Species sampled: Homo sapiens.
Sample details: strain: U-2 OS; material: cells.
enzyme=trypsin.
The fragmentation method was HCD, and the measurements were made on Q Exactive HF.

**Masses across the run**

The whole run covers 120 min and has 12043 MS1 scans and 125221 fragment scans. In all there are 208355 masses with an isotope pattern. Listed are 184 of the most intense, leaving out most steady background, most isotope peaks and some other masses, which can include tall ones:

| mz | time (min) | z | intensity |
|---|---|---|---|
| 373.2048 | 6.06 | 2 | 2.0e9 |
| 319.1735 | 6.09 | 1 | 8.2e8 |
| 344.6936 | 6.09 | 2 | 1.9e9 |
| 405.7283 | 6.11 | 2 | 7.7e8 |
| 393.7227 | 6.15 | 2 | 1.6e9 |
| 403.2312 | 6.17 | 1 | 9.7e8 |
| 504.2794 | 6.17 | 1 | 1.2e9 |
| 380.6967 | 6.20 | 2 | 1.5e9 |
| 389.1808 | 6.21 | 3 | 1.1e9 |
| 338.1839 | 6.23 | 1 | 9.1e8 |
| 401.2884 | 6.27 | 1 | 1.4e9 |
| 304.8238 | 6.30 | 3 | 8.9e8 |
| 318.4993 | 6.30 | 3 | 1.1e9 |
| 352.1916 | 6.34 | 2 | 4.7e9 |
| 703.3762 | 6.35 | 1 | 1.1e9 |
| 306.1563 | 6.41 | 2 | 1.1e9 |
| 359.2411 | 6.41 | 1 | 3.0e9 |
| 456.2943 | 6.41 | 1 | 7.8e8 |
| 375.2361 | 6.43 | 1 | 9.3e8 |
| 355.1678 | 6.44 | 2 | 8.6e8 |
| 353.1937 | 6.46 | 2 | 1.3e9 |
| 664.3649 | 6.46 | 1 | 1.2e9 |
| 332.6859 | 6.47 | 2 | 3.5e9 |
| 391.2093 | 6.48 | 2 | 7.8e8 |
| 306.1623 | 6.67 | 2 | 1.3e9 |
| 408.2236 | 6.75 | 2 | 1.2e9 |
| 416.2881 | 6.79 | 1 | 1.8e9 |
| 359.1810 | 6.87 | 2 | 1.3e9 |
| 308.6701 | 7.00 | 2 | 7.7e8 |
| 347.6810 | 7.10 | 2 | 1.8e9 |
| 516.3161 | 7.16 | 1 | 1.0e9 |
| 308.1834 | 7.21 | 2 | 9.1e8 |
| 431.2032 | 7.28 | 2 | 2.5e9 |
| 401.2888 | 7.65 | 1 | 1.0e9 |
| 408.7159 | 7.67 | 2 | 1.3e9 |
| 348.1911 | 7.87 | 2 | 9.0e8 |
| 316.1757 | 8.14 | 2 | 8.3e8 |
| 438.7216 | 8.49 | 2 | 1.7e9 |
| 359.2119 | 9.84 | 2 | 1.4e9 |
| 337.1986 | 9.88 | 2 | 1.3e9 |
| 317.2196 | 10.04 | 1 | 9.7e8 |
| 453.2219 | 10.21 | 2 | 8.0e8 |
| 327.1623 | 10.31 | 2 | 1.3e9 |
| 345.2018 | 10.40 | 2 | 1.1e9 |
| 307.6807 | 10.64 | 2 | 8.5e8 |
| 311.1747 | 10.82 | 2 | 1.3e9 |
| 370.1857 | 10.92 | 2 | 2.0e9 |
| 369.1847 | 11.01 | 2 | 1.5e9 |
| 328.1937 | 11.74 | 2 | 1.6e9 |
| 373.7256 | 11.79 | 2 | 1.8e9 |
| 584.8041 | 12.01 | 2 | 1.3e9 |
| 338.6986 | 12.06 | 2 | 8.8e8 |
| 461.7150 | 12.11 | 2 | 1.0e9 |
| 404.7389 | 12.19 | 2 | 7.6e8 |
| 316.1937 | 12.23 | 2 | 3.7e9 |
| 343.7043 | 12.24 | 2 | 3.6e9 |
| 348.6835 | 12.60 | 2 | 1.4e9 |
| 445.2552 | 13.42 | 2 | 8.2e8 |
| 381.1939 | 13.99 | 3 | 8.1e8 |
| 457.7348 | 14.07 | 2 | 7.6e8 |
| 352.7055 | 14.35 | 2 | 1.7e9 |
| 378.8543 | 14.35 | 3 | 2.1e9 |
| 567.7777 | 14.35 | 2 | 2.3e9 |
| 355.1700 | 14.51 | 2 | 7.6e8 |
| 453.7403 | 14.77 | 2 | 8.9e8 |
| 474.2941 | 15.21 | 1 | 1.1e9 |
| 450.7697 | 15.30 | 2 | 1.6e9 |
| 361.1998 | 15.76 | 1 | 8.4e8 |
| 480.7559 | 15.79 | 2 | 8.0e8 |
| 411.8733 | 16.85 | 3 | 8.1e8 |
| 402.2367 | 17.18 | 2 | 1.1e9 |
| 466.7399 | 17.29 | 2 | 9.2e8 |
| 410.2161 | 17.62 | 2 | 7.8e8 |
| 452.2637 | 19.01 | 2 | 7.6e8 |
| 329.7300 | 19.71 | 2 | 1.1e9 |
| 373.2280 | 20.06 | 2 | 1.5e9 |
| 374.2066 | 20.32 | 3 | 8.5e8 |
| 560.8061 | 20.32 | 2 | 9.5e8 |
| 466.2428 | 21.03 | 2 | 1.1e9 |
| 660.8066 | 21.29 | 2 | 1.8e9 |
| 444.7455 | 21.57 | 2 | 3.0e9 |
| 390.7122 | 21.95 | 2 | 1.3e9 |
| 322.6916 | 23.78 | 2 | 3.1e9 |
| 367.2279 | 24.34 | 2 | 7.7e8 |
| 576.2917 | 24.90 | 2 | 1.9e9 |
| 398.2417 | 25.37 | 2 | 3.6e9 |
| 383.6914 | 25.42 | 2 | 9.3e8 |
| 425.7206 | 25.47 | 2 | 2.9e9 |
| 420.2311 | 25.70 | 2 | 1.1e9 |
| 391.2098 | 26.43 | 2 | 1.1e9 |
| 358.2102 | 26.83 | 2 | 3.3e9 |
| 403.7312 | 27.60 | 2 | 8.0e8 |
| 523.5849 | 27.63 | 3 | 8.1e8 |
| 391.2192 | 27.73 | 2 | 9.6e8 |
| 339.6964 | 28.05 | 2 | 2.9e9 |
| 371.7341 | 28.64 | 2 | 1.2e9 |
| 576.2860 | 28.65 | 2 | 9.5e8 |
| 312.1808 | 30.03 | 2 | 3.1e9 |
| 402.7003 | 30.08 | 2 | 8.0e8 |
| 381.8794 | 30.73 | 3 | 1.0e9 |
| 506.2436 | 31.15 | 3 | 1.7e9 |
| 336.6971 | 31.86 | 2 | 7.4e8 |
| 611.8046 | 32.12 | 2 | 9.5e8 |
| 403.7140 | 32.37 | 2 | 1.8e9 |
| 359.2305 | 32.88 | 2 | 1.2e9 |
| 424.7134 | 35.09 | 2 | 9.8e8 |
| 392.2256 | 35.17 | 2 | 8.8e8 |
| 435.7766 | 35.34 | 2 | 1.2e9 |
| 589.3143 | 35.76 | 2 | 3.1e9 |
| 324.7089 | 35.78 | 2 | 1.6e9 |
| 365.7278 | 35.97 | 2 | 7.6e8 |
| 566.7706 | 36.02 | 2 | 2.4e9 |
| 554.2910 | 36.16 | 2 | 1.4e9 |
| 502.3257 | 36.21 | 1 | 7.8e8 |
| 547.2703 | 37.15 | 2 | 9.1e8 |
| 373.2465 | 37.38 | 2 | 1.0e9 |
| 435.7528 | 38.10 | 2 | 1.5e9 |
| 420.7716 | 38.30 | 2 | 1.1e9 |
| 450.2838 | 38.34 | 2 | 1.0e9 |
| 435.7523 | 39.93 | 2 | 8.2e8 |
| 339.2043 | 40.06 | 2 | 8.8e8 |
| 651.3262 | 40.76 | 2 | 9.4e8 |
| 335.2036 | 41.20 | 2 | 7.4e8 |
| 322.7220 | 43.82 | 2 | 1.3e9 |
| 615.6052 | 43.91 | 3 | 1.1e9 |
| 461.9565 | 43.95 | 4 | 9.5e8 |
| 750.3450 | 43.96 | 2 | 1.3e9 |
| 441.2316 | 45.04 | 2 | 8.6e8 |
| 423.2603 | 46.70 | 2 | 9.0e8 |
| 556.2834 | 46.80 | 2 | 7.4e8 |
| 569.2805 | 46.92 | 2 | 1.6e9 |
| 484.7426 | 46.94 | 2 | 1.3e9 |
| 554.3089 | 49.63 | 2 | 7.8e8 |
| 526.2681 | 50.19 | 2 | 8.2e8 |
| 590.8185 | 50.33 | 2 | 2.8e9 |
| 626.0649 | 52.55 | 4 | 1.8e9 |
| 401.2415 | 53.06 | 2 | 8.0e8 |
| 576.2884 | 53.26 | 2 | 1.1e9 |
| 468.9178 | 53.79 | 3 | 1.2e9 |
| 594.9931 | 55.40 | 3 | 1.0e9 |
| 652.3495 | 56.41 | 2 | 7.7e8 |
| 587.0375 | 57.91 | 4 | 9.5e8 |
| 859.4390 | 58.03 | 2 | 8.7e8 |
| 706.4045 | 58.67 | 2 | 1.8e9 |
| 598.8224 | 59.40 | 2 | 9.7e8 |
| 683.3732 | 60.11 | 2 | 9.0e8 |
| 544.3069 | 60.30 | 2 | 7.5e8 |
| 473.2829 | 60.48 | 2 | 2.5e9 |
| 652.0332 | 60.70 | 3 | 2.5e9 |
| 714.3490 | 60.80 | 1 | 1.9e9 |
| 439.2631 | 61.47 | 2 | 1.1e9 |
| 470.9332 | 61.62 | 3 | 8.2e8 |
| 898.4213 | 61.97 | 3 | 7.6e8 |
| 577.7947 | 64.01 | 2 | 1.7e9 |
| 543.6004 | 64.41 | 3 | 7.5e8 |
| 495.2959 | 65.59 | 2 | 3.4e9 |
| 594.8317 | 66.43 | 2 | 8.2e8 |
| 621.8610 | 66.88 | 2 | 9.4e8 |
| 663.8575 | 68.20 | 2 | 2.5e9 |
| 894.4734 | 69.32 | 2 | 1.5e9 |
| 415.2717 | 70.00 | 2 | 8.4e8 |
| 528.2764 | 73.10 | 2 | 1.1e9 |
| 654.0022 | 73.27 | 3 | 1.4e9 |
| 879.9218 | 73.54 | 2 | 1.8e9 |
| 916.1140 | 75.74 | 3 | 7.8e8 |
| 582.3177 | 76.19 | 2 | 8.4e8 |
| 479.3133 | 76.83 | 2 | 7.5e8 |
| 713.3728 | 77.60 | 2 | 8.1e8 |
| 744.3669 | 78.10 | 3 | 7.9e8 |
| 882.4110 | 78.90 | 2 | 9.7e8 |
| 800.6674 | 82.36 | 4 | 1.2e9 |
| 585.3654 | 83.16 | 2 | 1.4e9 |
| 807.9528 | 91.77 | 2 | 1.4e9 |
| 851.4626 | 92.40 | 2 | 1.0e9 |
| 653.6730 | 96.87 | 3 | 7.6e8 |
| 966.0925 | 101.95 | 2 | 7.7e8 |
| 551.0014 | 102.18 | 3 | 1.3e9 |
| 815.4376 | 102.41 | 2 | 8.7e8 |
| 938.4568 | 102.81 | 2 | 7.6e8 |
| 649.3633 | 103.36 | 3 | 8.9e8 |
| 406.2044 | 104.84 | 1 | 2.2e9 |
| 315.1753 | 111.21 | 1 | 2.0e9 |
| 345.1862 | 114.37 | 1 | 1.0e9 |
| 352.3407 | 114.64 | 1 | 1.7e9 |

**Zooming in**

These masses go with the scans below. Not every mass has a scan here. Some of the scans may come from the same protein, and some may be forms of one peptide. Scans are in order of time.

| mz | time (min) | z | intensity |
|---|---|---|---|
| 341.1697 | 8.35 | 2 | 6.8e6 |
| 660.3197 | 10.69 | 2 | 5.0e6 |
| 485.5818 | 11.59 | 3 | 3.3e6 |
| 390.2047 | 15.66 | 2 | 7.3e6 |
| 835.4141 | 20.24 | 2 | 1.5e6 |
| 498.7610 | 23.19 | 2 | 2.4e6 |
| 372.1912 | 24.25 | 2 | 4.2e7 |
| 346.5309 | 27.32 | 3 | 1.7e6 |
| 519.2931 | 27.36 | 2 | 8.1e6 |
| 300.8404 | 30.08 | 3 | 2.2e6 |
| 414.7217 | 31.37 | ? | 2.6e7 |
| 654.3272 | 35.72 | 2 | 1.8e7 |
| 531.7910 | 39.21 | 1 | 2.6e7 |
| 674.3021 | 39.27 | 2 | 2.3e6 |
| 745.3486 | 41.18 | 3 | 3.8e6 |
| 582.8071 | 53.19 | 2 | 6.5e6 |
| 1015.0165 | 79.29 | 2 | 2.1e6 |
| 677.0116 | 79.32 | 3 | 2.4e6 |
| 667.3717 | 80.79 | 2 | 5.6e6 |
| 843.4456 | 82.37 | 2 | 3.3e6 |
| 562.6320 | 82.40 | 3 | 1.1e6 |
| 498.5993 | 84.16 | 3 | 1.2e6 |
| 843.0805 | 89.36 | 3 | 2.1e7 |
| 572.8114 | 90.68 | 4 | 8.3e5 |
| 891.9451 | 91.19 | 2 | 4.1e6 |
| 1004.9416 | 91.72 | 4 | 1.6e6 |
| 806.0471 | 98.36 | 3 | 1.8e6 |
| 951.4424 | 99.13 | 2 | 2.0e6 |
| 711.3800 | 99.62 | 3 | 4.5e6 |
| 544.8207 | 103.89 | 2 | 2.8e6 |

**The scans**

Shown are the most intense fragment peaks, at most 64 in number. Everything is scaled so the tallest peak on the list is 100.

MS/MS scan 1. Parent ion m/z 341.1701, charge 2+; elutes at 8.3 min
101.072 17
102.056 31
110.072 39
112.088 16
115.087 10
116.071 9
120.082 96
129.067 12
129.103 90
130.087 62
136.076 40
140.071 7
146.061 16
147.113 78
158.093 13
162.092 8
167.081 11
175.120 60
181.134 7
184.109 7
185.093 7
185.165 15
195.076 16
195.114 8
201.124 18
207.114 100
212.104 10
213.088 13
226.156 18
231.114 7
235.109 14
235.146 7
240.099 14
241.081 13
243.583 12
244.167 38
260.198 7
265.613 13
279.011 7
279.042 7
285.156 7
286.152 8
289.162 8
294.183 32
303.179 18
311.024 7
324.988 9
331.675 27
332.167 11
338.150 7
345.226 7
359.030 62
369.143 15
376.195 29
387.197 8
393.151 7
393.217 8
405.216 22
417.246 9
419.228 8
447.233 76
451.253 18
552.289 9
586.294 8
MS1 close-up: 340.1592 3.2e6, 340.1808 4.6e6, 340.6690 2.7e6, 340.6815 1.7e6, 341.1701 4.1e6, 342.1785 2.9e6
Possible identities:
#1 SFASGGR 90%
From: Plexin-B2 (PLXNB2, O15031)
Ion assignments: [(175.12, "y1"), (289.16, "y3"), (376.20, "y4"), (447.23, "y5"), (235.11, "b2"), (158.09, "y1-NH3"), (207.11, "a2"), (332.17, "prec-H2O^2+"), (112.09, "R-NH3 immonium"), (120.08, "F immonium")]

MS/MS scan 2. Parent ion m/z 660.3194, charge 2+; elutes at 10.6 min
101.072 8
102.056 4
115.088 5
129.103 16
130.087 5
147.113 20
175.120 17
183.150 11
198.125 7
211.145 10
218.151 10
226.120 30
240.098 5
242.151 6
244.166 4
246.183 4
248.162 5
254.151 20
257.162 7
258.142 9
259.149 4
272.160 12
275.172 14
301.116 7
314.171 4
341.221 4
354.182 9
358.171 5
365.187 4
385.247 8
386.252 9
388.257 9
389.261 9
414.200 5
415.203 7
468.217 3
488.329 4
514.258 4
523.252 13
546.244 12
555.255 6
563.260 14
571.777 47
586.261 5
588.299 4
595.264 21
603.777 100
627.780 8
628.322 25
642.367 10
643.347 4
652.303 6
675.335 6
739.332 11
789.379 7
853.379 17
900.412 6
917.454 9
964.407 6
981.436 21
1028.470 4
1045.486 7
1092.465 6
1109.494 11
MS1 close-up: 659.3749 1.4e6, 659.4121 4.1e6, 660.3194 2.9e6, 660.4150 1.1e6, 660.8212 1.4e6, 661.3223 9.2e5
Possible identities:
#1 IPQQNSESAM(+15.99)AK 99%
From: Polyadenylate-binding protein-interacting protein 1 (PAIP1, Q9H074)
Ion assignments: [(147.11, "y1"), (218.15, "y2"), (365.19, "y3"), (523.25, "y5"), (652.30, "y6"), (739.33, "y7"), (853.38, "y8"), (981.44, "y9"), (1109.49, "y10"), (555.26, "y10^2+"), (603.78, "y11^2+"), (211.15, "b2"), (129.10, "y1-H2O"), (130.09, "y1-NH3"), (588.30, "y6-CH4SO"), (675.34, "y7-CH4SO"), (789.38, "y8-CH4SO"), (964.41, "y9-NH3"), (1092.47, "y10-NH3"), (546.24, "y10-H2O^2+"), (571.78, "y11-CH4SO^2+"), (595.26, "y11-NH3^2+"), (183.15, "a2"), (628.32, "prec-CH4SO^2+"), (198.13, "PQ-CO internal"), (226.12, "PQ internal"), (354.18, "PQQ internal"), (101.07, "Q immonium"), (102.06, "E immonium")]

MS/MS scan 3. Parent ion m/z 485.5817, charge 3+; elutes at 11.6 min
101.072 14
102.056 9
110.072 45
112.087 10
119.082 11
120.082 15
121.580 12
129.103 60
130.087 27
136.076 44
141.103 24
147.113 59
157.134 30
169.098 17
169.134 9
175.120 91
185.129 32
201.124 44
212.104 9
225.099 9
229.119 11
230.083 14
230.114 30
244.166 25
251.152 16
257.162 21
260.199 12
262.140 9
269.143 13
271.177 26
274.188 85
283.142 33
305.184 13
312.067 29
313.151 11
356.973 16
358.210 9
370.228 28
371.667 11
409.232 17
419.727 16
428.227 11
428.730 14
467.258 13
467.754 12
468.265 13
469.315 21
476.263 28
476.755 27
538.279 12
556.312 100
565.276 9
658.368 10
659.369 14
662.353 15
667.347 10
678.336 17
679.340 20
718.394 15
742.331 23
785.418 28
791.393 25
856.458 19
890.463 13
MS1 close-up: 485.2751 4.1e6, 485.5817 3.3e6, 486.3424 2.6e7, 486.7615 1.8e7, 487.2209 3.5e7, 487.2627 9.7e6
Possible identities:
#1 PAATSHVEGSGGVSAK 90%
From: Zinc finger protein 512 (ZNF512, Q96ME7)
Ion assignments: [(147.11, "y1"), (305.18, "y3"), (662.35, "y8"), (791.39, "y9"), (890.46, "y10"), (679.34, "y15^2+"), (169.10, "b2"), (565.28, "b6"), (283.14, "b6^2+"), (129.10, "y1-H2O"), (130.09, "y1-NH3"), (201.12, "y2-NH3"), (141.10, "a2"), (102.06, "E immonium"), (110.07, "H immonium")]

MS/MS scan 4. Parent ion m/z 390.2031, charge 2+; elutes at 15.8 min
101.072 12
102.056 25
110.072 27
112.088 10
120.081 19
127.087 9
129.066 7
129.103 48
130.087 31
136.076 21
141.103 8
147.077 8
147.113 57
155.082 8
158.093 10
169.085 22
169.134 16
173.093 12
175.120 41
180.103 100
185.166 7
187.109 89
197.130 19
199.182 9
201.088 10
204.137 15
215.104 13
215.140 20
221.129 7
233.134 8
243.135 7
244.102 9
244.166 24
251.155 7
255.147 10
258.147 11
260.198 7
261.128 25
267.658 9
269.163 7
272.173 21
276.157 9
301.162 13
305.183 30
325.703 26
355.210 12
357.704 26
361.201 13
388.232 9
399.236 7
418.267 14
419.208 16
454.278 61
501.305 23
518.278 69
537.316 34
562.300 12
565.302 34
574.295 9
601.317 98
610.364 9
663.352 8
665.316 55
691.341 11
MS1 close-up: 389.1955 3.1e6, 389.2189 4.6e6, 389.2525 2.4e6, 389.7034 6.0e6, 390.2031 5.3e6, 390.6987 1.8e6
Possible identities:
#1 DVM(+15.99)ITGK 99%
From: Plexin-B2 (PLXNB2, O15031)
Ion assignments: [(147.11, "y1"), (204.14, "y2"), (305.18, "y3"), (418.27, "y4"), (565.30, "y5"), (215.10, "b2"), (129.10, "y1-H2O"), (130.09, "y1-NH3"), (501.31, "y5-CH4SO"), (187.11, "a2")]

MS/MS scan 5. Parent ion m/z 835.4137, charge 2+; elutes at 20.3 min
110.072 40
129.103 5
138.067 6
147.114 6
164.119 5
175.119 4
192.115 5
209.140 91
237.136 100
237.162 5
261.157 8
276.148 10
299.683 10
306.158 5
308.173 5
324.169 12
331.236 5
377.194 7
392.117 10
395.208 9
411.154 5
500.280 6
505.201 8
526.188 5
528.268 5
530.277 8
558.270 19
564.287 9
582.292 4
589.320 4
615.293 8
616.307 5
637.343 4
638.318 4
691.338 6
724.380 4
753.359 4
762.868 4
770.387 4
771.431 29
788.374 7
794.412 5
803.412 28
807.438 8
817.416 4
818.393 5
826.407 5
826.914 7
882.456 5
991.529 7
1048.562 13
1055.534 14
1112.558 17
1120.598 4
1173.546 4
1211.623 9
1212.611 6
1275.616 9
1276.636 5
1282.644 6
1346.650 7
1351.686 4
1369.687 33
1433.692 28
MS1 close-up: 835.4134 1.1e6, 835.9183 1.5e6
Possible identities:
#1 HVSAYGPGLSHGM(+15.99)VNK 99%
From: Filamin-C (FLNC, Q14315)
Ion assignments: [(147.11, "y1"), (261.16, "y2"), (564.29, "y5"), (788.37, "y7"), (1055.53, "y10"), (528.27, "y10^2+"), (1112.56, "y11"), (1275.62, "y12"), (638.32, "y12^2+"), (1346.65, "y13"), (1433.69, "y14"), (237.14, "b2"), (324.17, "b3"), (395.21, "b4"), (558.27, "b5"), (615.29, "b6"), (882.46, "b9"), (582.29, "b12^2+"), (129.10, "y1-H2O"), (637.34, "y6-CH4SO"), (724.38, "y7-CH4SO"), (1048.56, "y11-CH4SO"), (1211.62, "y12-CH4SO"), (1369.69, "y14-CH4SO"), (306.16, "b3-H2O"), (377.19, "b4-H2O"), (753.36, "b15-H2O^2+"), (209.14, "a2"), (530.28, "a5"), (803.41, "prec-CH4SO^2+"), (826.41, "prec-H2O^2+"), (826.91, "prec-NH3^2+"), (110.07, "H immonium")]

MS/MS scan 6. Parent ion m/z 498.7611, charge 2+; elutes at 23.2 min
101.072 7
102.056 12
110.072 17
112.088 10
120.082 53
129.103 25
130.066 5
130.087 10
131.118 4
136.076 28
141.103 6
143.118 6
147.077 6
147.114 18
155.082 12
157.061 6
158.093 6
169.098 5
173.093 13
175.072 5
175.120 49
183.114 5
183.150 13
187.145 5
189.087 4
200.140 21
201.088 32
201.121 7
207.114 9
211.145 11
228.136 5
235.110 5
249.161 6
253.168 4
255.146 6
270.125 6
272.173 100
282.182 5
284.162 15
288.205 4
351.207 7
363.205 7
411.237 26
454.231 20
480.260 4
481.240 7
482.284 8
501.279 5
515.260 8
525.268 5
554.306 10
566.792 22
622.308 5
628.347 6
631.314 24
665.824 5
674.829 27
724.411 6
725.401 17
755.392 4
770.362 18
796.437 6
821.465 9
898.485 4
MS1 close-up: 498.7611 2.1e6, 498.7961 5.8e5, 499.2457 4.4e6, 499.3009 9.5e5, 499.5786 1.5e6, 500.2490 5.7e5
Possible identities:
#1 AEAPLAGDPR 99%
From: Sphingosine-1-phosphate phosphatase 1 (SGPP1, Q9BX95)
Ion assignments: [(175.12, "y1"), (272.17, "y2"), (515.26, "y5"), (628.35, "y6"), (725.40, "y7"), (363.21, "y7^2+"), (796.44, "y8"), (201.09, "b2"), (158.09, "y1-NH3"), (255.15, "y2-NH3"), (454.23, "y9-H2O^2+"), (173.09, "a2"), (282.18, "APL internal"), (102.06, "E immonium"), (112.09, "R-NH3 immonium")]

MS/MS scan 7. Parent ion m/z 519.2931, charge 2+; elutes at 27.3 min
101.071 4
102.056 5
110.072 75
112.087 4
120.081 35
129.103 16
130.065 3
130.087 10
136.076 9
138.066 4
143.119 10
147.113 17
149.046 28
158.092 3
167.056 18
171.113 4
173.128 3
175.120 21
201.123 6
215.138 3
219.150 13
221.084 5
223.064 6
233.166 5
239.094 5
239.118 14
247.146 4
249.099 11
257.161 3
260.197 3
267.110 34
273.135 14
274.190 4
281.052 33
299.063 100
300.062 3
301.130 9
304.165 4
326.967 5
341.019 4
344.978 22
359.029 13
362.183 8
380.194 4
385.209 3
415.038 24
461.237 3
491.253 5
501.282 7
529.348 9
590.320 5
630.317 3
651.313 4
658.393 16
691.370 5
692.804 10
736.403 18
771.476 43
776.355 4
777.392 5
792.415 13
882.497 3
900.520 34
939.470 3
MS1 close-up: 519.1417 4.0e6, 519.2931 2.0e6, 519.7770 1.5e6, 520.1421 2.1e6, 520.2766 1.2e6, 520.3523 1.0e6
Possible identities:
#1 HEIEAAIVR 99%
From: Cullin-3 (CUL3, Q13618)
Ion assignments: [(175.12, "y1"), (274.19, "y2"), (529.35, "y5"), (658.39, "y6"), (771.48, "y7"), (900.52, "y8"), (267.11, "b2"), (380.19, "b3"), (651.31, "b6"), (158.09, "y1-NH3"), (257.16, "y2-NH3"), (249.10, "b2-H2O"), (362.18, "b3-H2O"), (239.12, "a2"), (385.21, "IEAA internal"), (102.06, "E immonium"), (110.07, "H immonium"), (112.09, "R-NH3 immonium")]

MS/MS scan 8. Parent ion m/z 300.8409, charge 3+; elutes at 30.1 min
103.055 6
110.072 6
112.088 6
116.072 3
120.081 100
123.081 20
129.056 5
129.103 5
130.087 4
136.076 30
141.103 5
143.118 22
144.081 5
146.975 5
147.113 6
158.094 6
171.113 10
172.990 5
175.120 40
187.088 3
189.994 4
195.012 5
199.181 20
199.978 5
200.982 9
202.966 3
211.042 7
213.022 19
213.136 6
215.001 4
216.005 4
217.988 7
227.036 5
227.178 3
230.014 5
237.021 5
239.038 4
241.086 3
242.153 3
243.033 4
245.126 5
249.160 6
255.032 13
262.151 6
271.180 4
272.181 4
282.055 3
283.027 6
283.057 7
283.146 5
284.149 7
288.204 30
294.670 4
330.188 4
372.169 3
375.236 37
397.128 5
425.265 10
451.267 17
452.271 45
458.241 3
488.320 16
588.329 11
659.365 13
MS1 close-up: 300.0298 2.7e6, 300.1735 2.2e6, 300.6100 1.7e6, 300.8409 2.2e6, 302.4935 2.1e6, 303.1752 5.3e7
Possible identities:
#1 AGLAYHLR 99%
From: Zinc finger protein 512 (ZNF512, Q96ME7)
Ion assignments: [(175.12, "y1"), (288.20, "y2"), (425.27, "y3"), (213.14, "y3^2+"), (588.33, "y4"), (294.67, "y4^2+"), (659.37, "y5"), (330.19, "y5^2+"), (242.15, "b3"), (158.09, "y1-NH3"), (271.18, "y2-NH3"), (458.24, "b5-H2O"), (372.17, "AYH internal"), (110.07, "H immonium"), (112.09, "R-NH3 immonium"), (136.08, "Y immonium")]

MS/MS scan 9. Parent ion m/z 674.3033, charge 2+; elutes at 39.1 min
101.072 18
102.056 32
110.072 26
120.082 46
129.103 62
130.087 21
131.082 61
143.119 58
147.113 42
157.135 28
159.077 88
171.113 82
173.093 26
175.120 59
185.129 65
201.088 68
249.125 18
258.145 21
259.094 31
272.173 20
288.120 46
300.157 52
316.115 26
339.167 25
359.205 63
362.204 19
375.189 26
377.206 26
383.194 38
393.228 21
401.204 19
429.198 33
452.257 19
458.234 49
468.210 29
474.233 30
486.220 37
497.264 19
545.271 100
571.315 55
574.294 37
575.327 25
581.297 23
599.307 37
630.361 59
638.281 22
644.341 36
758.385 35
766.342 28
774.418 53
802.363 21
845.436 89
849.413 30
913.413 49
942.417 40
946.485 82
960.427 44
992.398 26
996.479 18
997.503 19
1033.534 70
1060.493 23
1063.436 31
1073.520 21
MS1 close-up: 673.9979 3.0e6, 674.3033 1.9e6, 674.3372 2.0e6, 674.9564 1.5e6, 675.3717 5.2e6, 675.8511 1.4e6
Possible identities:
#1 SAEFFQM(+15.99)ESQK 99%
From: Cullin-3 (CUL3, Q13618)
Ion assignments: [(147.11, "y1"), (362.20, "y3"), (638.28, "y5"), (766.34, "y6"), (913.41, "y7"), (159.08, "b2"), (288.12, "b3"), (129.10, "y1-H2O"), (130.09, "y1-NH3"), (258.15, "y2-NH3"), (849.41, "y7-CH4SO"), (996.48, "y8-CH4SO"), (131.08, "a2"), (101.07, "Q immonium"), (102.06, "E immonium"), (120.08, "F immonium")]

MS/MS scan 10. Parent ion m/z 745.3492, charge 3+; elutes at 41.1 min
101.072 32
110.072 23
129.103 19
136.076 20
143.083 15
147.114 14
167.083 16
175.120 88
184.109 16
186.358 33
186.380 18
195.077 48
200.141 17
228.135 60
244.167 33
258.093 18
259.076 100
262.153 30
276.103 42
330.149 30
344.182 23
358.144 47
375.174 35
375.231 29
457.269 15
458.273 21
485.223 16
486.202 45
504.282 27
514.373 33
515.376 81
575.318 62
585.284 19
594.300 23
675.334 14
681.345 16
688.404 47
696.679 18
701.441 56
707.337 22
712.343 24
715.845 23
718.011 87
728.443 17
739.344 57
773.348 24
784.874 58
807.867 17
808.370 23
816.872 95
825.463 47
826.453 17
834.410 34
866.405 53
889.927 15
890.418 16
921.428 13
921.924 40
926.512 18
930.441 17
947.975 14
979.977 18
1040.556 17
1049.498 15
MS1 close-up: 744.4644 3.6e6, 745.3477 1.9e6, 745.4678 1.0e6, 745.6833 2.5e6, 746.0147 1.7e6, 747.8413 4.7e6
Possible identities:
#1 QM(+15.99)VQVSDQDM(+15.99)NTHLAEISR 99%
From: Plexin-B2 (PLXNB2, O15031)
Ion assignments: [(175.12, "y1"), (262.15, "y2"), (504.28, "y4"), (575.32, "y5"), (688.40, "y6"), (825.46, "y7"), (926.51, "y8"), (1040.56, "y9"), (594.30, "y10^2+"), (715.85, "y12^2+"), (773.35, "y13^2+"), (816.87, "y14^2+"), (866.41, "y15^2+"), (930.44, "y16^2+"), (979.98, "y17^2+"), (276.10, "b2"), (375.17, "b3"), (707.34, "y12-NH3^2+"), (784.87, "y14-CH4SO^2+"), (807.87, "y14-H2O^2+"), (808.37, "y14-NH3^2+"), (834.41, "y15-CH4SO^2+"), (921.43, "y16-H2O^2+"), (921.92, "y16-NH3^2+"), (947.98, "y17-CH4SO^2+"), (258.09, "b2-H2O"), (259.08, "b2-NH3"), (358.14, "b3-NH3"), (485.22, "b4-H2O"), (486.20, "b4-NH3"), (101.07, "a1"), (739.34, "prec-H2O^3+"), (200.14, "VQ-CO internal"), (228.14, "VQ internal"), (110.07, "H immonium")]

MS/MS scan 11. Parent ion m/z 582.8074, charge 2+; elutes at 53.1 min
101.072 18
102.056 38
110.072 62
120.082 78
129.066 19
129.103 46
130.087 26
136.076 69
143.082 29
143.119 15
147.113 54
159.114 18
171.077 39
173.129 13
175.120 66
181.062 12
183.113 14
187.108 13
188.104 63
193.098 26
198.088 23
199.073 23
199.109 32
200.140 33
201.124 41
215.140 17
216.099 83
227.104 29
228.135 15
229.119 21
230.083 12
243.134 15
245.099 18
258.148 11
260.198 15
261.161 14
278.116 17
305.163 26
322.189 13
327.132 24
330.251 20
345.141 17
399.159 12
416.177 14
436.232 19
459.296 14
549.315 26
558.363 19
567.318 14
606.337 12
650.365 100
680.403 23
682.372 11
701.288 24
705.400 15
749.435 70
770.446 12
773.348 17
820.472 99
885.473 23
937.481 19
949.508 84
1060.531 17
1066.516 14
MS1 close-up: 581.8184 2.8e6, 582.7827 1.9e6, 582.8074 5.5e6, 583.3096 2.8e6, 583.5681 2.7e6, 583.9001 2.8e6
Possible identities:
#1 NTEAVTLNFR 99%
From: Cleavage and polyadenylation specificity factor subunit 3 (CPSF3, Q9UKF6)
Ion assignments: [(175.12, "y1"), (322.19, "y2"), (436.23, "y3"), (549.32, "y4"), (650.37, "y5"), (749.44, "y6"), (820.47, "y7"), (949.51, "y8"), (216.10, "b2"), (345.14, "b3"), (416.18, "b4"), (305.16, "y2-NH3"), (198.09, "b2-H2O"), (199.07, "b2-NH3"), (327.13, "b3-H2O"), (188.10, "a2"), (173.13, "VT-CO internal"), (183.11, "VT-H2O internal"), (200.14, "LN-CO internal"), (201.12, "VT internal"), (215.14, "TL internal"), (228.14, "LN internal"), (102.06, "E immonium"), (120.08, "F immonium")]

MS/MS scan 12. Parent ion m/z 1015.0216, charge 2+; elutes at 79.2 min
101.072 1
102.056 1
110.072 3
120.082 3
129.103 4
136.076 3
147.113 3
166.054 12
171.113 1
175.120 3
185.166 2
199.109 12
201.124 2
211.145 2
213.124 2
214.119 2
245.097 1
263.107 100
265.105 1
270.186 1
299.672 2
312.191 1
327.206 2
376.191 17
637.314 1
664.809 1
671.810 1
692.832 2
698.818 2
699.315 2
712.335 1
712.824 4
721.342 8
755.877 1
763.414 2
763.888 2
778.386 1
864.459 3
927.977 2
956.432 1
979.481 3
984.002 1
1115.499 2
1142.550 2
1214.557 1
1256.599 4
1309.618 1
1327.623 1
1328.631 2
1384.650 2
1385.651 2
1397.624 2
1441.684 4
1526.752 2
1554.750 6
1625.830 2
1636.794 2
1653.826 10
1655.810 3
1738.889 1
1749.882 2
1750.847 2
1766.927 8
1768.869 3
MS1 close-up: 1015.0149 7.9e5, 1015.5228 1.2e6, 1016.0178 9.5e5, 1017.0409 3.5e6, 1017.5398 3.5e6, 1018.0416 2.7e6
Possible identities:
#1 VNLIGEHTDYNQGLVLPM(+15.99) 90%
From: Galactokinase (GALK1, P51570)
Ion assignments: [(166.05, "y1"), (263.11, "y2"), (376.19, "y3"), (214.12, "b2"), (327.21, "b3"), (763.41, "b7"), (864.46, "b8"), (979.48, "b9"), (1142.55, "b10"), (1256.60, "b11"), (1384.65, "b12"), (692.83, "b12^2+"), (1441.68, "b13"), (721.34, "b13^2+"), (1554.75, "b14"), (1653.83, "b15"), (1766.93, "b16"), (199.11, "y2-CH4SO"), (245.10, "y2-H2O"), (312.19, "y3-CH4SO"), (1385.65, "y12-H2O"), (712.34, "b13-H2O^2+"), (712.82, "b13-NH3^2+"), (1636.79, "b15-NH3"), (1749.88, "b16-NH3"), (1625.83, "a15"), (171.11, "IG internal"), (211.15, "LP internal"), (101.07, "Q immonium"), (102.06, "E immonium"), (110.07, "H immonium"), (136.08, "Y immonium")]

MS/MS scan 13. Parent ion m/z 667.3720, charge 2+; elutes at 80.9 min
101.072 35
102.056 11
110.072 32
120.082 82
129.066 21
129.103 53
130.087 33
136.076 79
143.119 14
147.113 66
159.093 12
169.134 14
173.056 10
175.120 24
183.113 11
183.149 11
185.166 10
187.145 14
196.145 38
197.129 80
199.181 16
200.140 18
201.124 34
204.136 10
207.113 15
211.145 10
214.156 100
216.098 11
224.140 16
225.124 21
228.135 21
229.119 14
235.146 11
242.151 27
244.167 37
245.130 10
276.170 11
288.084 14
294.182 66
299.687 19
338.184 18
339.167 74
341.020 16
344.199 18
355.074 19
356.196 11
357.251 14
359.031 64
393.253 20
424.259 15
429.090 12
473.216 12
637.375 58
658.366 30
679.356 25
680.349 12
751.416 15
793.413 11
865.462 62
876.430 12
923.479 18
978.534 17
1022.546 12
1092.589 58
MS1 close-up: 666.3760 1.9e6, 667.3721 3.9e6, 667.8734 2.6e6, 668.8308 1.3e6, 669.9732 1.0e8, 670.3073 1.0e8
Possible identities:
#1 QININNPFVFK 99%
From: Cleavage and polyadenylation specificity factor subunit 3 (CPSF3, Q9UKF6)
Ion assignments: [(147.11, "y1"), (294.18, "y2"), (393.25, "y3"), (637.38, "y5"), (751.42, "y6"), (865.46, "y7"), (1092.59, "y9"), (242.15, "b2"), (356.20, "b3"), (129.10, "y1-H2O"), (130.09, "y1-NH3"), (276.17, "y2-H2O"), (224.14, "b2-H2O"), (225.12, "b2-NH3"), (338.18, "b3-H2O"), (339.17, "b3-NH3"), (679.36, "b6-H2O"), (923.48, "b8-H2O"), (1022.55, "b9-H2O"), (101.07, "a1"), (214.16, "a2"), (658.37, "prec-H2O^2+"), (200.14, "IN-CO internal"), (228.14, "IN internal"), (245.13, "PF internal"), (344.20, "PFV internal"), (473.22, "NNPF internal"), (120.08, "F immonium")]

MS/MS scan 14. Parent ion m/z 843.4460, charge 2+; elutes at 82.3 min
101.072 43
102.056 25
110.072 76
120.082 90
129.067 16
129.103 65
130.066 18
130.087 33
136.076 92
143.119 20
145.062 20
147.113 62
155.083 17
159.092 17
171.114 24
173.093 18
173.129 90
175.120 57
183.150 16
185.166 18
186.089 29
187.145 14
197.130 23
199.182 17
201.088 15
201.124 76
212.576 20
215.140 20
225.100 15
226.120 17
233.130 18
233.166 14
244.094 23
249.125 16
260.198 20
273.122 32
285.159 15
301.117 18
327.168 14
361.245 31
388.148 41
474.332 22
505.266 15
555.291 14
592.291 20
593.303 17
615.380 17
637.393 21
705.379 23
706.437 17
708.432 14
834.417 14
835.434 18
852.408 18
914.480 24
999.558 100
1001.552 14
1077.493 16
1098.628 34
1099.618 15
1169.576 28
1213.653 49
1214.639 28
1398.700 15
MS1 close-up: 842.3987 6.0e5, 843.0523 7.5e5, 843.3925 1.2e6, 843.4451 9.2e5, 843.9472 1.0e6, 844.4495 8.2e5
Possible identities:
#1 SLSGQDVGSFAYLTIK 99%
From: Damage-control phosphatase ARMT1 (ARMT1, Q9H993)
Ion assignments: [(147.11, "y1"), (260.20, "y2"), (361.25, "y3"), (474.33, "y4"), (637.39, "y5"), (708.43, "y6"), (999.56, "y9"), (1098.63, "y10"), (1213.65, "y11"), (201.12, "b2"), (129.10, "y1-H2O"), (130.09, "y1-NH3"), (327.17, "b4-H2O"), (173.13, "a2"), (145.06, "SG internal"), (186.09, "GQ internal"), (187.15, "LT-CO internal"), (197.13, "LT-H2O internal"), (215.14, "LT internal"), (244.09, "QD internal"), (273.12, "SGQ internal"), (301.12, "GQD internal"), (388.15, "SGQD internal"), (101.07, "Q immonium"), (120.08, "F immonium"), (136.08, "Y immonium")]

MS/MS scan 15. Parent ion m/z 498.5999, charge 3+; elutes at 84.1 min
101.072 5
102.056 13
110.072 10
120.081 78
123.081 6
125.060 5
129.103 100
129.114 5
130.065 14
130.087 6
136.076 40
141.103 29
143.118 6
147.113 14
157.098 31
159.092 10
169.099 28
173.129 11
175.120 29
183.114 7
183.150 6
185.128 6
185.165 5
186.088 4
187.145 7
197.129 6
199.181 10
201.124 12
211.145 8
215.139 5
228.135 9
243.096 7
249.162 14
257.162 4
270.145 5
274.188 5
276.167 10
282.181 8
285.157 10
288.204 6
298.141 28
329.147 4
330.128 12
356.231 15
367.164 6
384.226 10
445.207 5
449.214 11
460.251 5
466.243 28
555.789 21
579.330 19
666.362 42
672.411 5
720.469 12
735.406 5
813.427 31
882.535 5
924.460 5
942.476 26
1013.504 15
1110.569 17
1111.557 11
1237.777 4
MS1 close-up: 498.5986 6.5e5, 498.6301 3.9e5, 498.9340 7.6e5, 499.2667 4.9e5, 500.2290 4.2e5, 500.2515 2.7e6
Possible identities:
#1 GVAGVPAEFSIW(+3.99)TR 90%
From: Filamin-C (FLNC, Q14315)
Ion assignments: [(175.12, "y1"), (276.17, "y2"), (466.24, "y3"), (579.33, "y4"), (666.36, "y5"), (813.43, "y6"), (942.48, "y7"), (1013.50, "y8"), (1110.57, "y9"), (555.79, "y9^2+"), (157.10, "b2"), (228.14, "b3"), (285.16, "b4"), (384.23, "b5"), (449.21, "y3-NH3"), (924.46, "y7-H2O"), (129.10, "a2"), (257.16, "a4"), (356.23, "a5"), (141.10, "PA-CO internal"), (169.10, "PA internal"), (173.13, "SI-CO internal"), (183.11, "SI-H2O internal"), (197.13, "VP internal"), (201.12, "SI internal"), (298.14, "PAE internal"), (102.06, "E immonium"), (120.08, "F immonium"), (129.11, "R immonium"), (159.09, "W immonium")]

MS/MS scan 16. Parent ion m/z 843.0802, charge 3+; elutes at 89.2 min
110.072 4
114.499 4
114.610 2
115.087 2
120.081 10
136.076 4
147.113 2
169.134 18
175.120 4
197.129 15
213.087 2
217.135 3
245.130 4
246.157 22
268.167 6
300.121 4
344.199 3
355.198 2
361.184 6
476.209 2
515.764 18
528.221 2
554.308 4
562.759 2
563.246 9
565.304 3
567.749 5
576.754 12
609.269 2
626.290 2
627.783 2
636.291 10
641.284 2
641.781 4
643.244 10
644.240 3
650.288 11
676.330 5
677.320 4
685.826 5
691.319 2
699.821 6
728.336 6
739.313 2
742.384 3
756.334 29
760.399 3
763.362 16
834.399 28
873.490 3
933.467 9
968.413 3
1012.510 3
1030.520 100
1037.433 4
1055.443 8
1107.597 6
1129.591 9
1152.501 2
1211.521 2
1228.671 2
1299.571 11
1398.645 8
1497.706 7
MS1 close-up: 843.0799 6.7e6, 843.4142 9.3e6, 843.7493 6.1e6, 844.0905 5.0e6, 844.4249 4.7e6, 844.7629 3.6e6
Possible identities:
#1 FNDEHIPDSPFVVPVASLSDDAR 99%
From: Filamin-C (FLNC, Q14315)
Ion assignments: [(175.12, "y1"), (246.16, "y2"), (361.18, "y3"), (476.21, "y4"), (563.25, "y5"), (676.33, "y6"), (763.36, "y7"), (834.40, "y8"), (933.47, "y9"), (1030.52, "y10"), (515.76, "y10^2+"), (1129.59, "y11"), (565.30, "y11^2+"), (643.24, "b5"), (756.33, "b6"), (968.41, "b8"), (1055.44, "b9"), (1152.50, "b10"), (576.75, "b10^2+"), (1299.57, "b11"), (650.29, "b11^2+"), (1398.65, "b12"), (699.82, "b12^2+"), (1497.71, "b13"), (1012.51, "y10-H2O"), (739.31, "b6-NH3"), (1037.43, "b9-H2O"), (567.75, "b10-H2O^2+"), (641.28, "b11-H2O^2+"), (641.78, "b11-NH3^2+"), (728.34, "a6"), (169.13, "VP-CO internal"), (197.13, "VP internal"), (213.09, "PD internal"), (217.14, "PF-CO internal"), (245.13, "PF internal"), (268.17, "PVA internal"), (300.12, "PDS internal"), (344.20, "PFV internal"), (355.20, "PVAS internal"), (110.07, "H immonium"), (120.08, "F immonium")]

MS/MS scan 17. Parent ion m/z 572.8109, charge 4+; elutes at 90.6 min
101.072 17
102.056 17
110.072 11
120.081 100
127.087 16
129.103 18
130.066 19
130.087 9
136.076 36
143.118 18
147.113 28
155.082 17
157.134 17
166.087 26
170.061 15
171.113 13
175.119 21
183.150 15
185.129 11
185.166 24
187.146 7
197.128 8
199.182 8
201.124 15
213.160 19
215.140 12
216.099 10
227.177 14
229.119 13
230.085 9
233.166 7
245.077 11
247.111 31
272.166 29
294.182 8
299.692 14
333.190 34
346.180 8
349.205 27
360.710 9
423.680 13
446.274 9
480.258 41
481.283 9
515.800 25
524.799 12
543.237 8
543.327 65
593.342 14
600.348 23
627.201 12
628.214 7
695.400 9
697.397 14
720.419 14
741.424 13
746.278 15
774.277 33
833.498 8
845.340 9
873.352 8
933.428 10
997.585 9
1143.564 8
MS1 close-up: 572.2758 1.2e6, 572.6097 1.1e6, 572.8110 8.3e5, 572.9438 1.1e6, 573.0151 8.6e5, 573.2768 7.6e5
Possible identities:
#1 RIHEAIIQSPPIDYFDVFK 99%
From: Damage-control phosphatase ARMT1 (ARMT1, Q9H993)
Ion assignments: [(147.11, "y1"), (294.18, "y2"), (197.13, "y3^2+"), (933.43, "y7"), (1143.56, "y9"), (720.42, "b6"), (360.71, "b6^2+"), (833.50, "b7"), (481.28, "b8^2+"), (524.80, "b9^2+"), (129.10, "y1-H2O"), (130.09, "y1-NH3"), (127.09, "b2-NH3^2+"), (515.80, "b9-H2O^2+"), (101.07, "Q immonium"), (102.06, "E immonium"), (110.07, "H immonium"), (120.08, "F immonium"), (136.08, "Y immonium")]

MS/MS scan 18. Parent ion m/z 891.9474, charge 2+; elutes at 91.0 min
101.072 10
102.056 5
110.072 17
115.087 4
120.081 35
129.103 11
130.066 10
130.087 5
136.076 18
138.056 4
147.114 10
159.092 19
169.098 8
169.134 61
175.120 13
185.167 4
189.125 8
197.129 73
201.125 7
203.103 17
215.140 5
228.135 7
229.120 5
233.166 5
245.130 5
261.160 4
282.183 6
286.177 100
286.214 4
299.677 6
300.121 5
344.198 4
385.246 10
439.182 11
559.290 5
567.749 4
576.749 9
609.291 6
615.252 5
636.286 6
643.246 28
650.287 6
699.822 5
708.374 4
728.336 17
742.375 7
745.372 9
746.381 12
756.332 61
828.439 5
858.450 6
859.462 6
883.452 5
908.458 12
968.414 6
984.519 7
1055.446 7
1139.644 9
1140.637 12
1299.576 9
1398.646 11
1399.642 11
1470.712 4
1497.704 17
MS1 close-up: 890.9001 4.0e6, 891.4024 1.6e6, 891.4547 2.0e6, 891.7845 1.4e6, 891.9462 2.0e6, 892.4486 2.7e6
Relative to scan 16, the neutral mass is about 744.34 Da lighter. Recurring here: that scan's b8, b9, b10^2+, b11, b11^2+, b12, b12^2+ and b13. Shifted by that mass: that scan's y9 to 189.13 (y2 here), y10 to 286.18 (y3 here), y11 to 385.25 (y4 here).
Possible identities:
#1 FNDEHIPDSPFVVPVA 99%
From: Filamin-C (FLNC, Q14315)
Ion assignments: [(189.13, "y2"), (286.18, "y3"), (385.25, "y4"), (1140.64, "y11"), (643.25, "b5"), (756.33, "b6"), (968.41, "b8"), (1055.45, "b9"), (576.75, "b10^2+"), (1299.58, "b11"), (650.29, "b11^2+"), (1398.65, "b12"), (699.82, "b12^2+"), (1497.70, "b13"), (567.75, "b10-H2O^2+"), (615.25, "a5"), (728.34, "a6"), (169.13, "VP-CO internal"), (197.13, "VP internal"), (245.13, "PF internal"), (300.12, "PDS internal"), (344.20, "PFV internal"), (102.06, "E immonium"), (110.07, "H immonium"), (120.08, "F immonium"), (1399.64, "b12 iso1")]

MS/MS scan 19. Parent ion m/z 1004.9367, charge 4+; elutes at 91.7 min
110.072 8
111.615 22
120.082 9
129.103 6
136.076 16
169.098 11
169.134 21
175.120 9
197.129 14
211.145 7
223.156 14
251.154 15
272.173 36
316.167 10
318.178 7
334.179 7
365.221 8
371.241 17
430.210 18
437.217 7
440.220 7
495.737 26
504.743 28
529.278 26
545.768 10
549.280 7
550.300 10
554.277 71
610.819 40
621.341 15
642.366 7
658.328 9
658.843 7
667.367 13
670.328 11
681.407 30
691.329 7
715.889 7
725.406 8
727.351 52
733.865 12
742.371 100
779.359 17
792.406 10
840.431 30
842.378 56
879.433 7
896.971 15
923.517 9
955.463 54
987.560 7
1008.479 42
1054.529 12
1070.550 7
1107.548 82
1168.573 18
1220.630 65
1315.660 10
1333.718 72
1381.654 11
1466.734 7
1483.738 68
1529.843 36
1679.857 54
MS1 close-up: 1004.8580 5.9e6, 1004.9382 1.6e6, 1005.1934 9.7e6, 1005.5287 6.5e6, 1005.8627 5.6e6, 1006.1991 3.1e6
Possible identities:
#1 EATPENDPNYFM(+15.99)NEPTFYTSDGVPFTAADPDYQEK 60%
#2 anything else 40%
From: Polyadenylate-binding protein-interacting protein 1 (PAIP1, Q9H074), if the peptide is right
Ion assignments: [(779.36, "y6"), (1381.65, "y12"), (691.33, "y12^2+"), (129.10, "y1-H2O"), (120.08, "F immonium"), (136.08, "Y immonium")]

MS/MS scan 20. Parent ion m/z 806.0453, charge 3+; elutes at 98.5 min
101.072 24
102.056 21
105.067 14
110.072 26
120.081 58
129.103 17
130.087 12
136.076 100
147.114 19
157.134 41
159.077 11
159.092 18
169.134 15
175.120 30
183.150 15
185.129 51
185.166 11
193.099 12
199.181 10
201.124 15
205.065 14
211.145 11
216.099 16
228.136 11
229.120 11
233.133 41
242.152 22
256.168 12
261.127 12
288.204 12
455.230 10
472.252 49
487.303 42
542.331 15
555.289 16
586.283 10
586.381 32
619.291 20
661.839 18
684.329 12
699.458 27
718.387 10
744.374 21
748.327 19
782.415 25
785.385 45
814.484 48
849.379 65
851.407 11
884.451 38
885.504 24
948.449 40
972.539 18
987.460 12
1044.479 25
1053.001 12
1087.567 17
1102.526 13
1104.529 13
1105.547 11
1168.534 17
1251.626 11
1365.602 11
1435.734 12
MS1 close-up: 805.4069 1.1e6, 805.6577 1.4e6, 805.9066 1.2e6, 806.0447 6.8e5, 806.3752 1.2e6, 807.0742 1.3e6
Possible identities: unassigned
Part of the spectrum fits: LAASEAATAISHQAIQILGGM(+15.99)GYVTEM(+15.99)PAER/4 at m/z 805.41, with y1 175.12, b2 185.13, b3 256.17, y4 472.25, y5 619.29, y6 748.33, y7 849.38, y8 948.45, y10 1168.53, b13 1251.63

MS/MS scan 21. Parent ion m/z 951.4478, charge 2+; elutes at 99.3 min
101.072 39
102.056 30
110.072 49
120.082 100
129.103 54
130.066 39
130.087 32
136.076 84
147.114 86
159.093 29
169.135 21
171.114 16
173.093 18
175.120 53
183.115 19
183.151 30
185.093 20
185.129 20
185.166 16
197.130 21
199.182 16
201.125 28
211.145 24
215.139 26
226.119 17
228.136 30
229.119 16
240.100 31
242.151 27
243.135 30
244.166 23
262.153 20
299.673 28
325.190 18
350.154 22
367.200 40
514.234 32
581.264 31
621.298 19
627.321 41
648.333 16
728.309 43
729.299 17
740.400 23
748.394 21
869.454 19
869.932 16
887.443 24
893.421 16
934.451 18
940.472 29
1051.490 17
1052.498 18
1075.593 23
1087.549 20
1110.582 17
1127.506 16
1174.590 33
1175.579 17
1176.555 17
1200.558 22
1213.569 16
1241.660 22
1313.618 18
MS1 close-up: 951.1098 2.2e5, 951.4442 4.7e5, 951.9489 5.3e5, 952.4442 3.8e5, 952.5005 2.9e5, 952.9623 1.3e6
Possible identities:
#1 (-17.03)-QQLNNM(+15.99)SFAEIIM(+15.99)GYK 99%
From: Signal transducer and activator of transcription 3 (STAT3, P40763)
Ion assignments: [(147.11, "y1"), (367.20, "y3"), (514.23, "y4"), (627.32, "y5"), (740.40, "y6"), (869.45, "y7"), (940.47, "y8"), (1087.55, "y9"), (1174.59, "y10"), (240.10, "b2"), (581.26, "b5"), (728.31, "b6"), (129.10, "y1-H2O"), (130.09, "y1-NH3"), (325.19, "a3"), (101.07, "Q immonium"), (102.06, "E immonium"), (120.08, "F immonium"), (136.08, "Y immonium")]

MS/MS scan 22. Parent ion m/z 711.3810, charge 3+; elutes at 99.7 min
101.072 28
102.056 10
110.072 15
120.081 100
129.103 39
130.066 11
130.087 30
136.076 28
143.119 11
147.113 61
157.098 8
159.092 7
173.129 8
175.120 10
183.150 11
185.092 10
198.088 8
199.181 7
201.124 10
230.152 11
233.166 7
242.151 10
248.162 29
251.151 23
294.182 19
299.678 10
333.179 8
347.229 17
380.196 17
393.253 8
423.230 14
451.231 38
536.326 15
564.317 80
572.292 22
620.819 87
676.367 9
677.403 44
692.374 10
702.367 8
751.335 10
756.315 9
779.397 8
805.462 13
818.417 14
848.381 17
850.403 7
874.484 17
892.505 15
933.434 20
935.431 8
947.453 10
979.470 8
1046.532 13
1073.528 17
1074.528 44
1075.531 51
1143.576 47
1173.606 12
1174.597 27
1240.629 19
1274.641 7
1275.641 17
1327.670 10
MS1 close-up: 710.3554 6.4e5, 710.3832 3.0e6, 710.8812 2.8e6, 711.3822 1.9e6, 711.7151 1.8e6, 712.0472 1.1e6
Compared with scan 17, this peptide measures about 156.09 Da lighter. Shared peaks include scan 17's y1, y2, y7 and y9. Moved by the same mass: scan 17's b6 to 564.32 (b5 here), b7 to 677.40 (b6 here).
Possible identities:
#1 IHEAIIQSPPIDYFDVFK 99%
From: Damage-control phosphatase ARMT1 (ARMT1, Q9H993)
Ion assignments: [(147.11, "y1"), (294.18, "y2"), (393.25, "y3"), (818.42, "y6"), (933.43, "y7"), (1046.53, "y8"), (1143.58, "y9"), (572.29, "y9^2+"), (1240.63, "y10"), (620.82, "y10^2+"), (1327.67, "y11"), (251.15, "b2"), (380.20, "b3"), (451.23, "b4"), (564.32, "b5"), (677.40, "b6"), (805.46, "b7"), (892.51, "b8"), (129.10, "y1-H2O"), (130.09, "y1-NH3"), (874.48, "b8-H2O"), (157.10, "SP-CO internal"), (185.09, "SP internal"), (242.15, "IQ internal"), (751.34, "PIDYFD internal"), (101.07, "Q immonium"), (102.06, "E immonium"), (110.07, "H immonium"), (120.08, "F immonium"), (136.08, "Y immonium")]

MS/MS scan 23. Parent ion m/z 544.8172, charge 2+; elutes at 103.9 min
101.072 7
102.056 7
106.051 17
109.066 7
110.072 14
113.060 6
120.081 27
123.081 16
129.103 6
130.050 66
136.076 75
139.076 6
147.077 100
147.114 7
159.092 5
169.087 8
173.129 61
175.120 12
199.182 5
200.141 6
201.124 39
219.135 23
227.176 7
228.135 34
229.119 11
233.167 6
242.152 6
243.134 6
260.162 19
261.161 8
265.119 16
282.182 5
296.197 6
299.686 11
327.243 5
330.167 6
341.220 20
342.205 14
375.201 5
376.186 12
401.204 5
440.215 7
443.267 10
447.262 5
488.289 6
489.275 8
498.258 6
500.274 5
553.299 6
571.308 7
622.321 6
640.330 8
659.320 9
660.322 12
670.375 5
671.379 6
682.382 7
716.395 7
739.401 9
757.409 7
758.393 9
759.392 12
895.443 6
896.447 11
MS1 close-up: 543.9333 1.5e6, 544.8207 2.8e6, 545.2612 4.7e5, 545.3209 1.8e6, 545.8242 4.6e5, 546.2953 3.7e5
Possible identities:
#1 SIVSELAGLLS 70%
#2 anything else 30%
From: Signal transducer and activator of transcription 3 (STAT3, P40763), if the peptide is right
Ion assignments: [(106.05, "y1"), (219.14, "y2"), (201.12, "b2"), (757.41, "b8"), (282.18, "b3-H2O"), (498.26, "b5-H2O"), (682.38, "b7-H2O"), (739.40, "b8-H2O"), (173.13, "a2"), (102.06, "E immonium")]

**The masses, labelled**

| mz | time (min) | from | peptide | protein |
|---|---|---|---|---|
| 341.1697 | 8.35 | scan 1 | SFASGGR | PLXNB2 |
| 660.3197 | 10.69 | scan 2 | IPQQNSESAM(+15.99)AK | PAIP1 |
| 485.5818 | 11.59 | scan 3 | PAATSHVEGSGGVSAK | ZNF512 |
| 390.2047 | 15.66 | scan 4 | DVM(+15.99)ITGK | PLXNB2 |
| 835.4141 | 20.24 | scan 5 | HVSAYGPGLSHGM(+15.99)VNK | FLNC |
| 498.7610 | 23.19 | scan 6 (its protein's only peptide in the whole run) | AEAPLAGDPR | SGPP1 (rests on one peptide) |
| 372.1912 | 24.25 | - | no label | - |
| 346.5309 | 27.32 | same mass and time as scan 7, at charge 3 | HEIEAAIVR | CUL3 |
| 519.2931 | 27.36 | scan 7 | HEIEAAIVR | CUL3 |
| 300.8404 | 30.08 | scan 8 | AGLAYHLR | ZNF512 |
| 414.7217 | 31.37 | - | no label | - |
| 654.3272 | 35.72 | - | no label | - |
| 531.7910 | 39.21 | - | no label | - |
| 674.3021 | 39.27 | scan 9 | SAEFFQM(+15.99)ESQK | CUL3 |
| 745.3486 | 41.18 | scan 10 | QM(+15.99)VQVSDQDM(+15.99)NTHLAEISR | PLXNB2 |
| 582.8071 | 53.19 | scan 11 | NTEAVTLNFR | CPSF3 |
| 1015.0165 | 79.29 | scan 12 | VNLIGEHTDYNQGLVLPM(+15.99) | GALK1 |
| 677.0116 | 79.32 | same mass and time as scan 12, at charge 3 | VNLIGEHTDYNQGLVLPM(+15.99) | GALK1 |
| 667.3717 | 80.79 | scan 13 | QININNPFVFK | CPSF3 |
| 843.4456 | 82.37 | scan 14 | SLSGQDVGSFAYLTIK | ARMT1 |
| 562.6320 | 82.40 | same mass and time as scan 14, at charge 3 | SLSGQDVGSFAYLTIK | ARMT1 |
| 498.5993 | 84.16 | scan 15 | GVAGVPAEFSIW(+3.99)TR | FLNC |
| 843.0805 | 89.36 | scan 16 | FNDEHIPDSPFVVPVASLSDDAR | FLNC |
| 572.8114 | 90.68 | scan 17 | RIHEAIIQSPPIDYFDVFK | ARMT1 |
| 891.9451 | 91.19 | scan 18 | FNDEHIPDSPFVVPVA | FLNC |
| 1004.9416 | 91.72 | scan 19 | EATPENDPNYFM(+15.99)NEPTFYTSDGVPFTAADPDYQEK (uncertain) | PAIP1, if the peptide is right |
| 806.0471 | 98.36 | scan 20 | no label | - |
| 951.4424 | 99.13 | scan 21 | (-17.03)-QQLNNM(+15.99)SFAEIIM(+15.99)GYK | STAT3 |
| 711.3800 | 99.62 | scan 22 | IHEAIIQSPPIDYFDVFK | ARMT1 |
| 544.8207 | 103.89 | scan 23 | SIVSELAGLLS (uncertain) | STAT3, if the peptide is right |

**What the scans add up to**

- Scans 1, 4 and 10: 3 peptides of Plexin-B2 (PLXNB2, O15031). These scans cover residues 993-999, 1295-1301 and 1761-1779 of its 1838 residues.
- Scans 3 and 8: 2 peptides of Zinc finger protein 512 (ZNF512, Q96ME7). These scans cover residues 85-100 and 300-307 of its 567 residues.
- Scans 5, 15, 16 and 18: 4 peptides of Filamin-C (FLNC, Q14315). These scans cover residues 1861-1876, 2327-2340 and 2387-2409 of its 2725 residues.
- Scans 7 and 9: 2 peptides of Cullin-3 (CUL3, Q13618). These scans cover residues 213-223 and 701-709 of its 768 residues.
- Scans 11 and 13: 2 peptides of Cleavage and polyadenylation specificity factor subunit 3 (CPSF3, Q9UKF6). These scans cover residues 296-306 and 450-459 of its 684 residues.
- Scans 14, 17 and 22: 3 peptides of Damage-control phosphatase ARMT1 (ARMT1, Q9H993). These scans cover residues 7-22 and 123-141 of its 441 residues.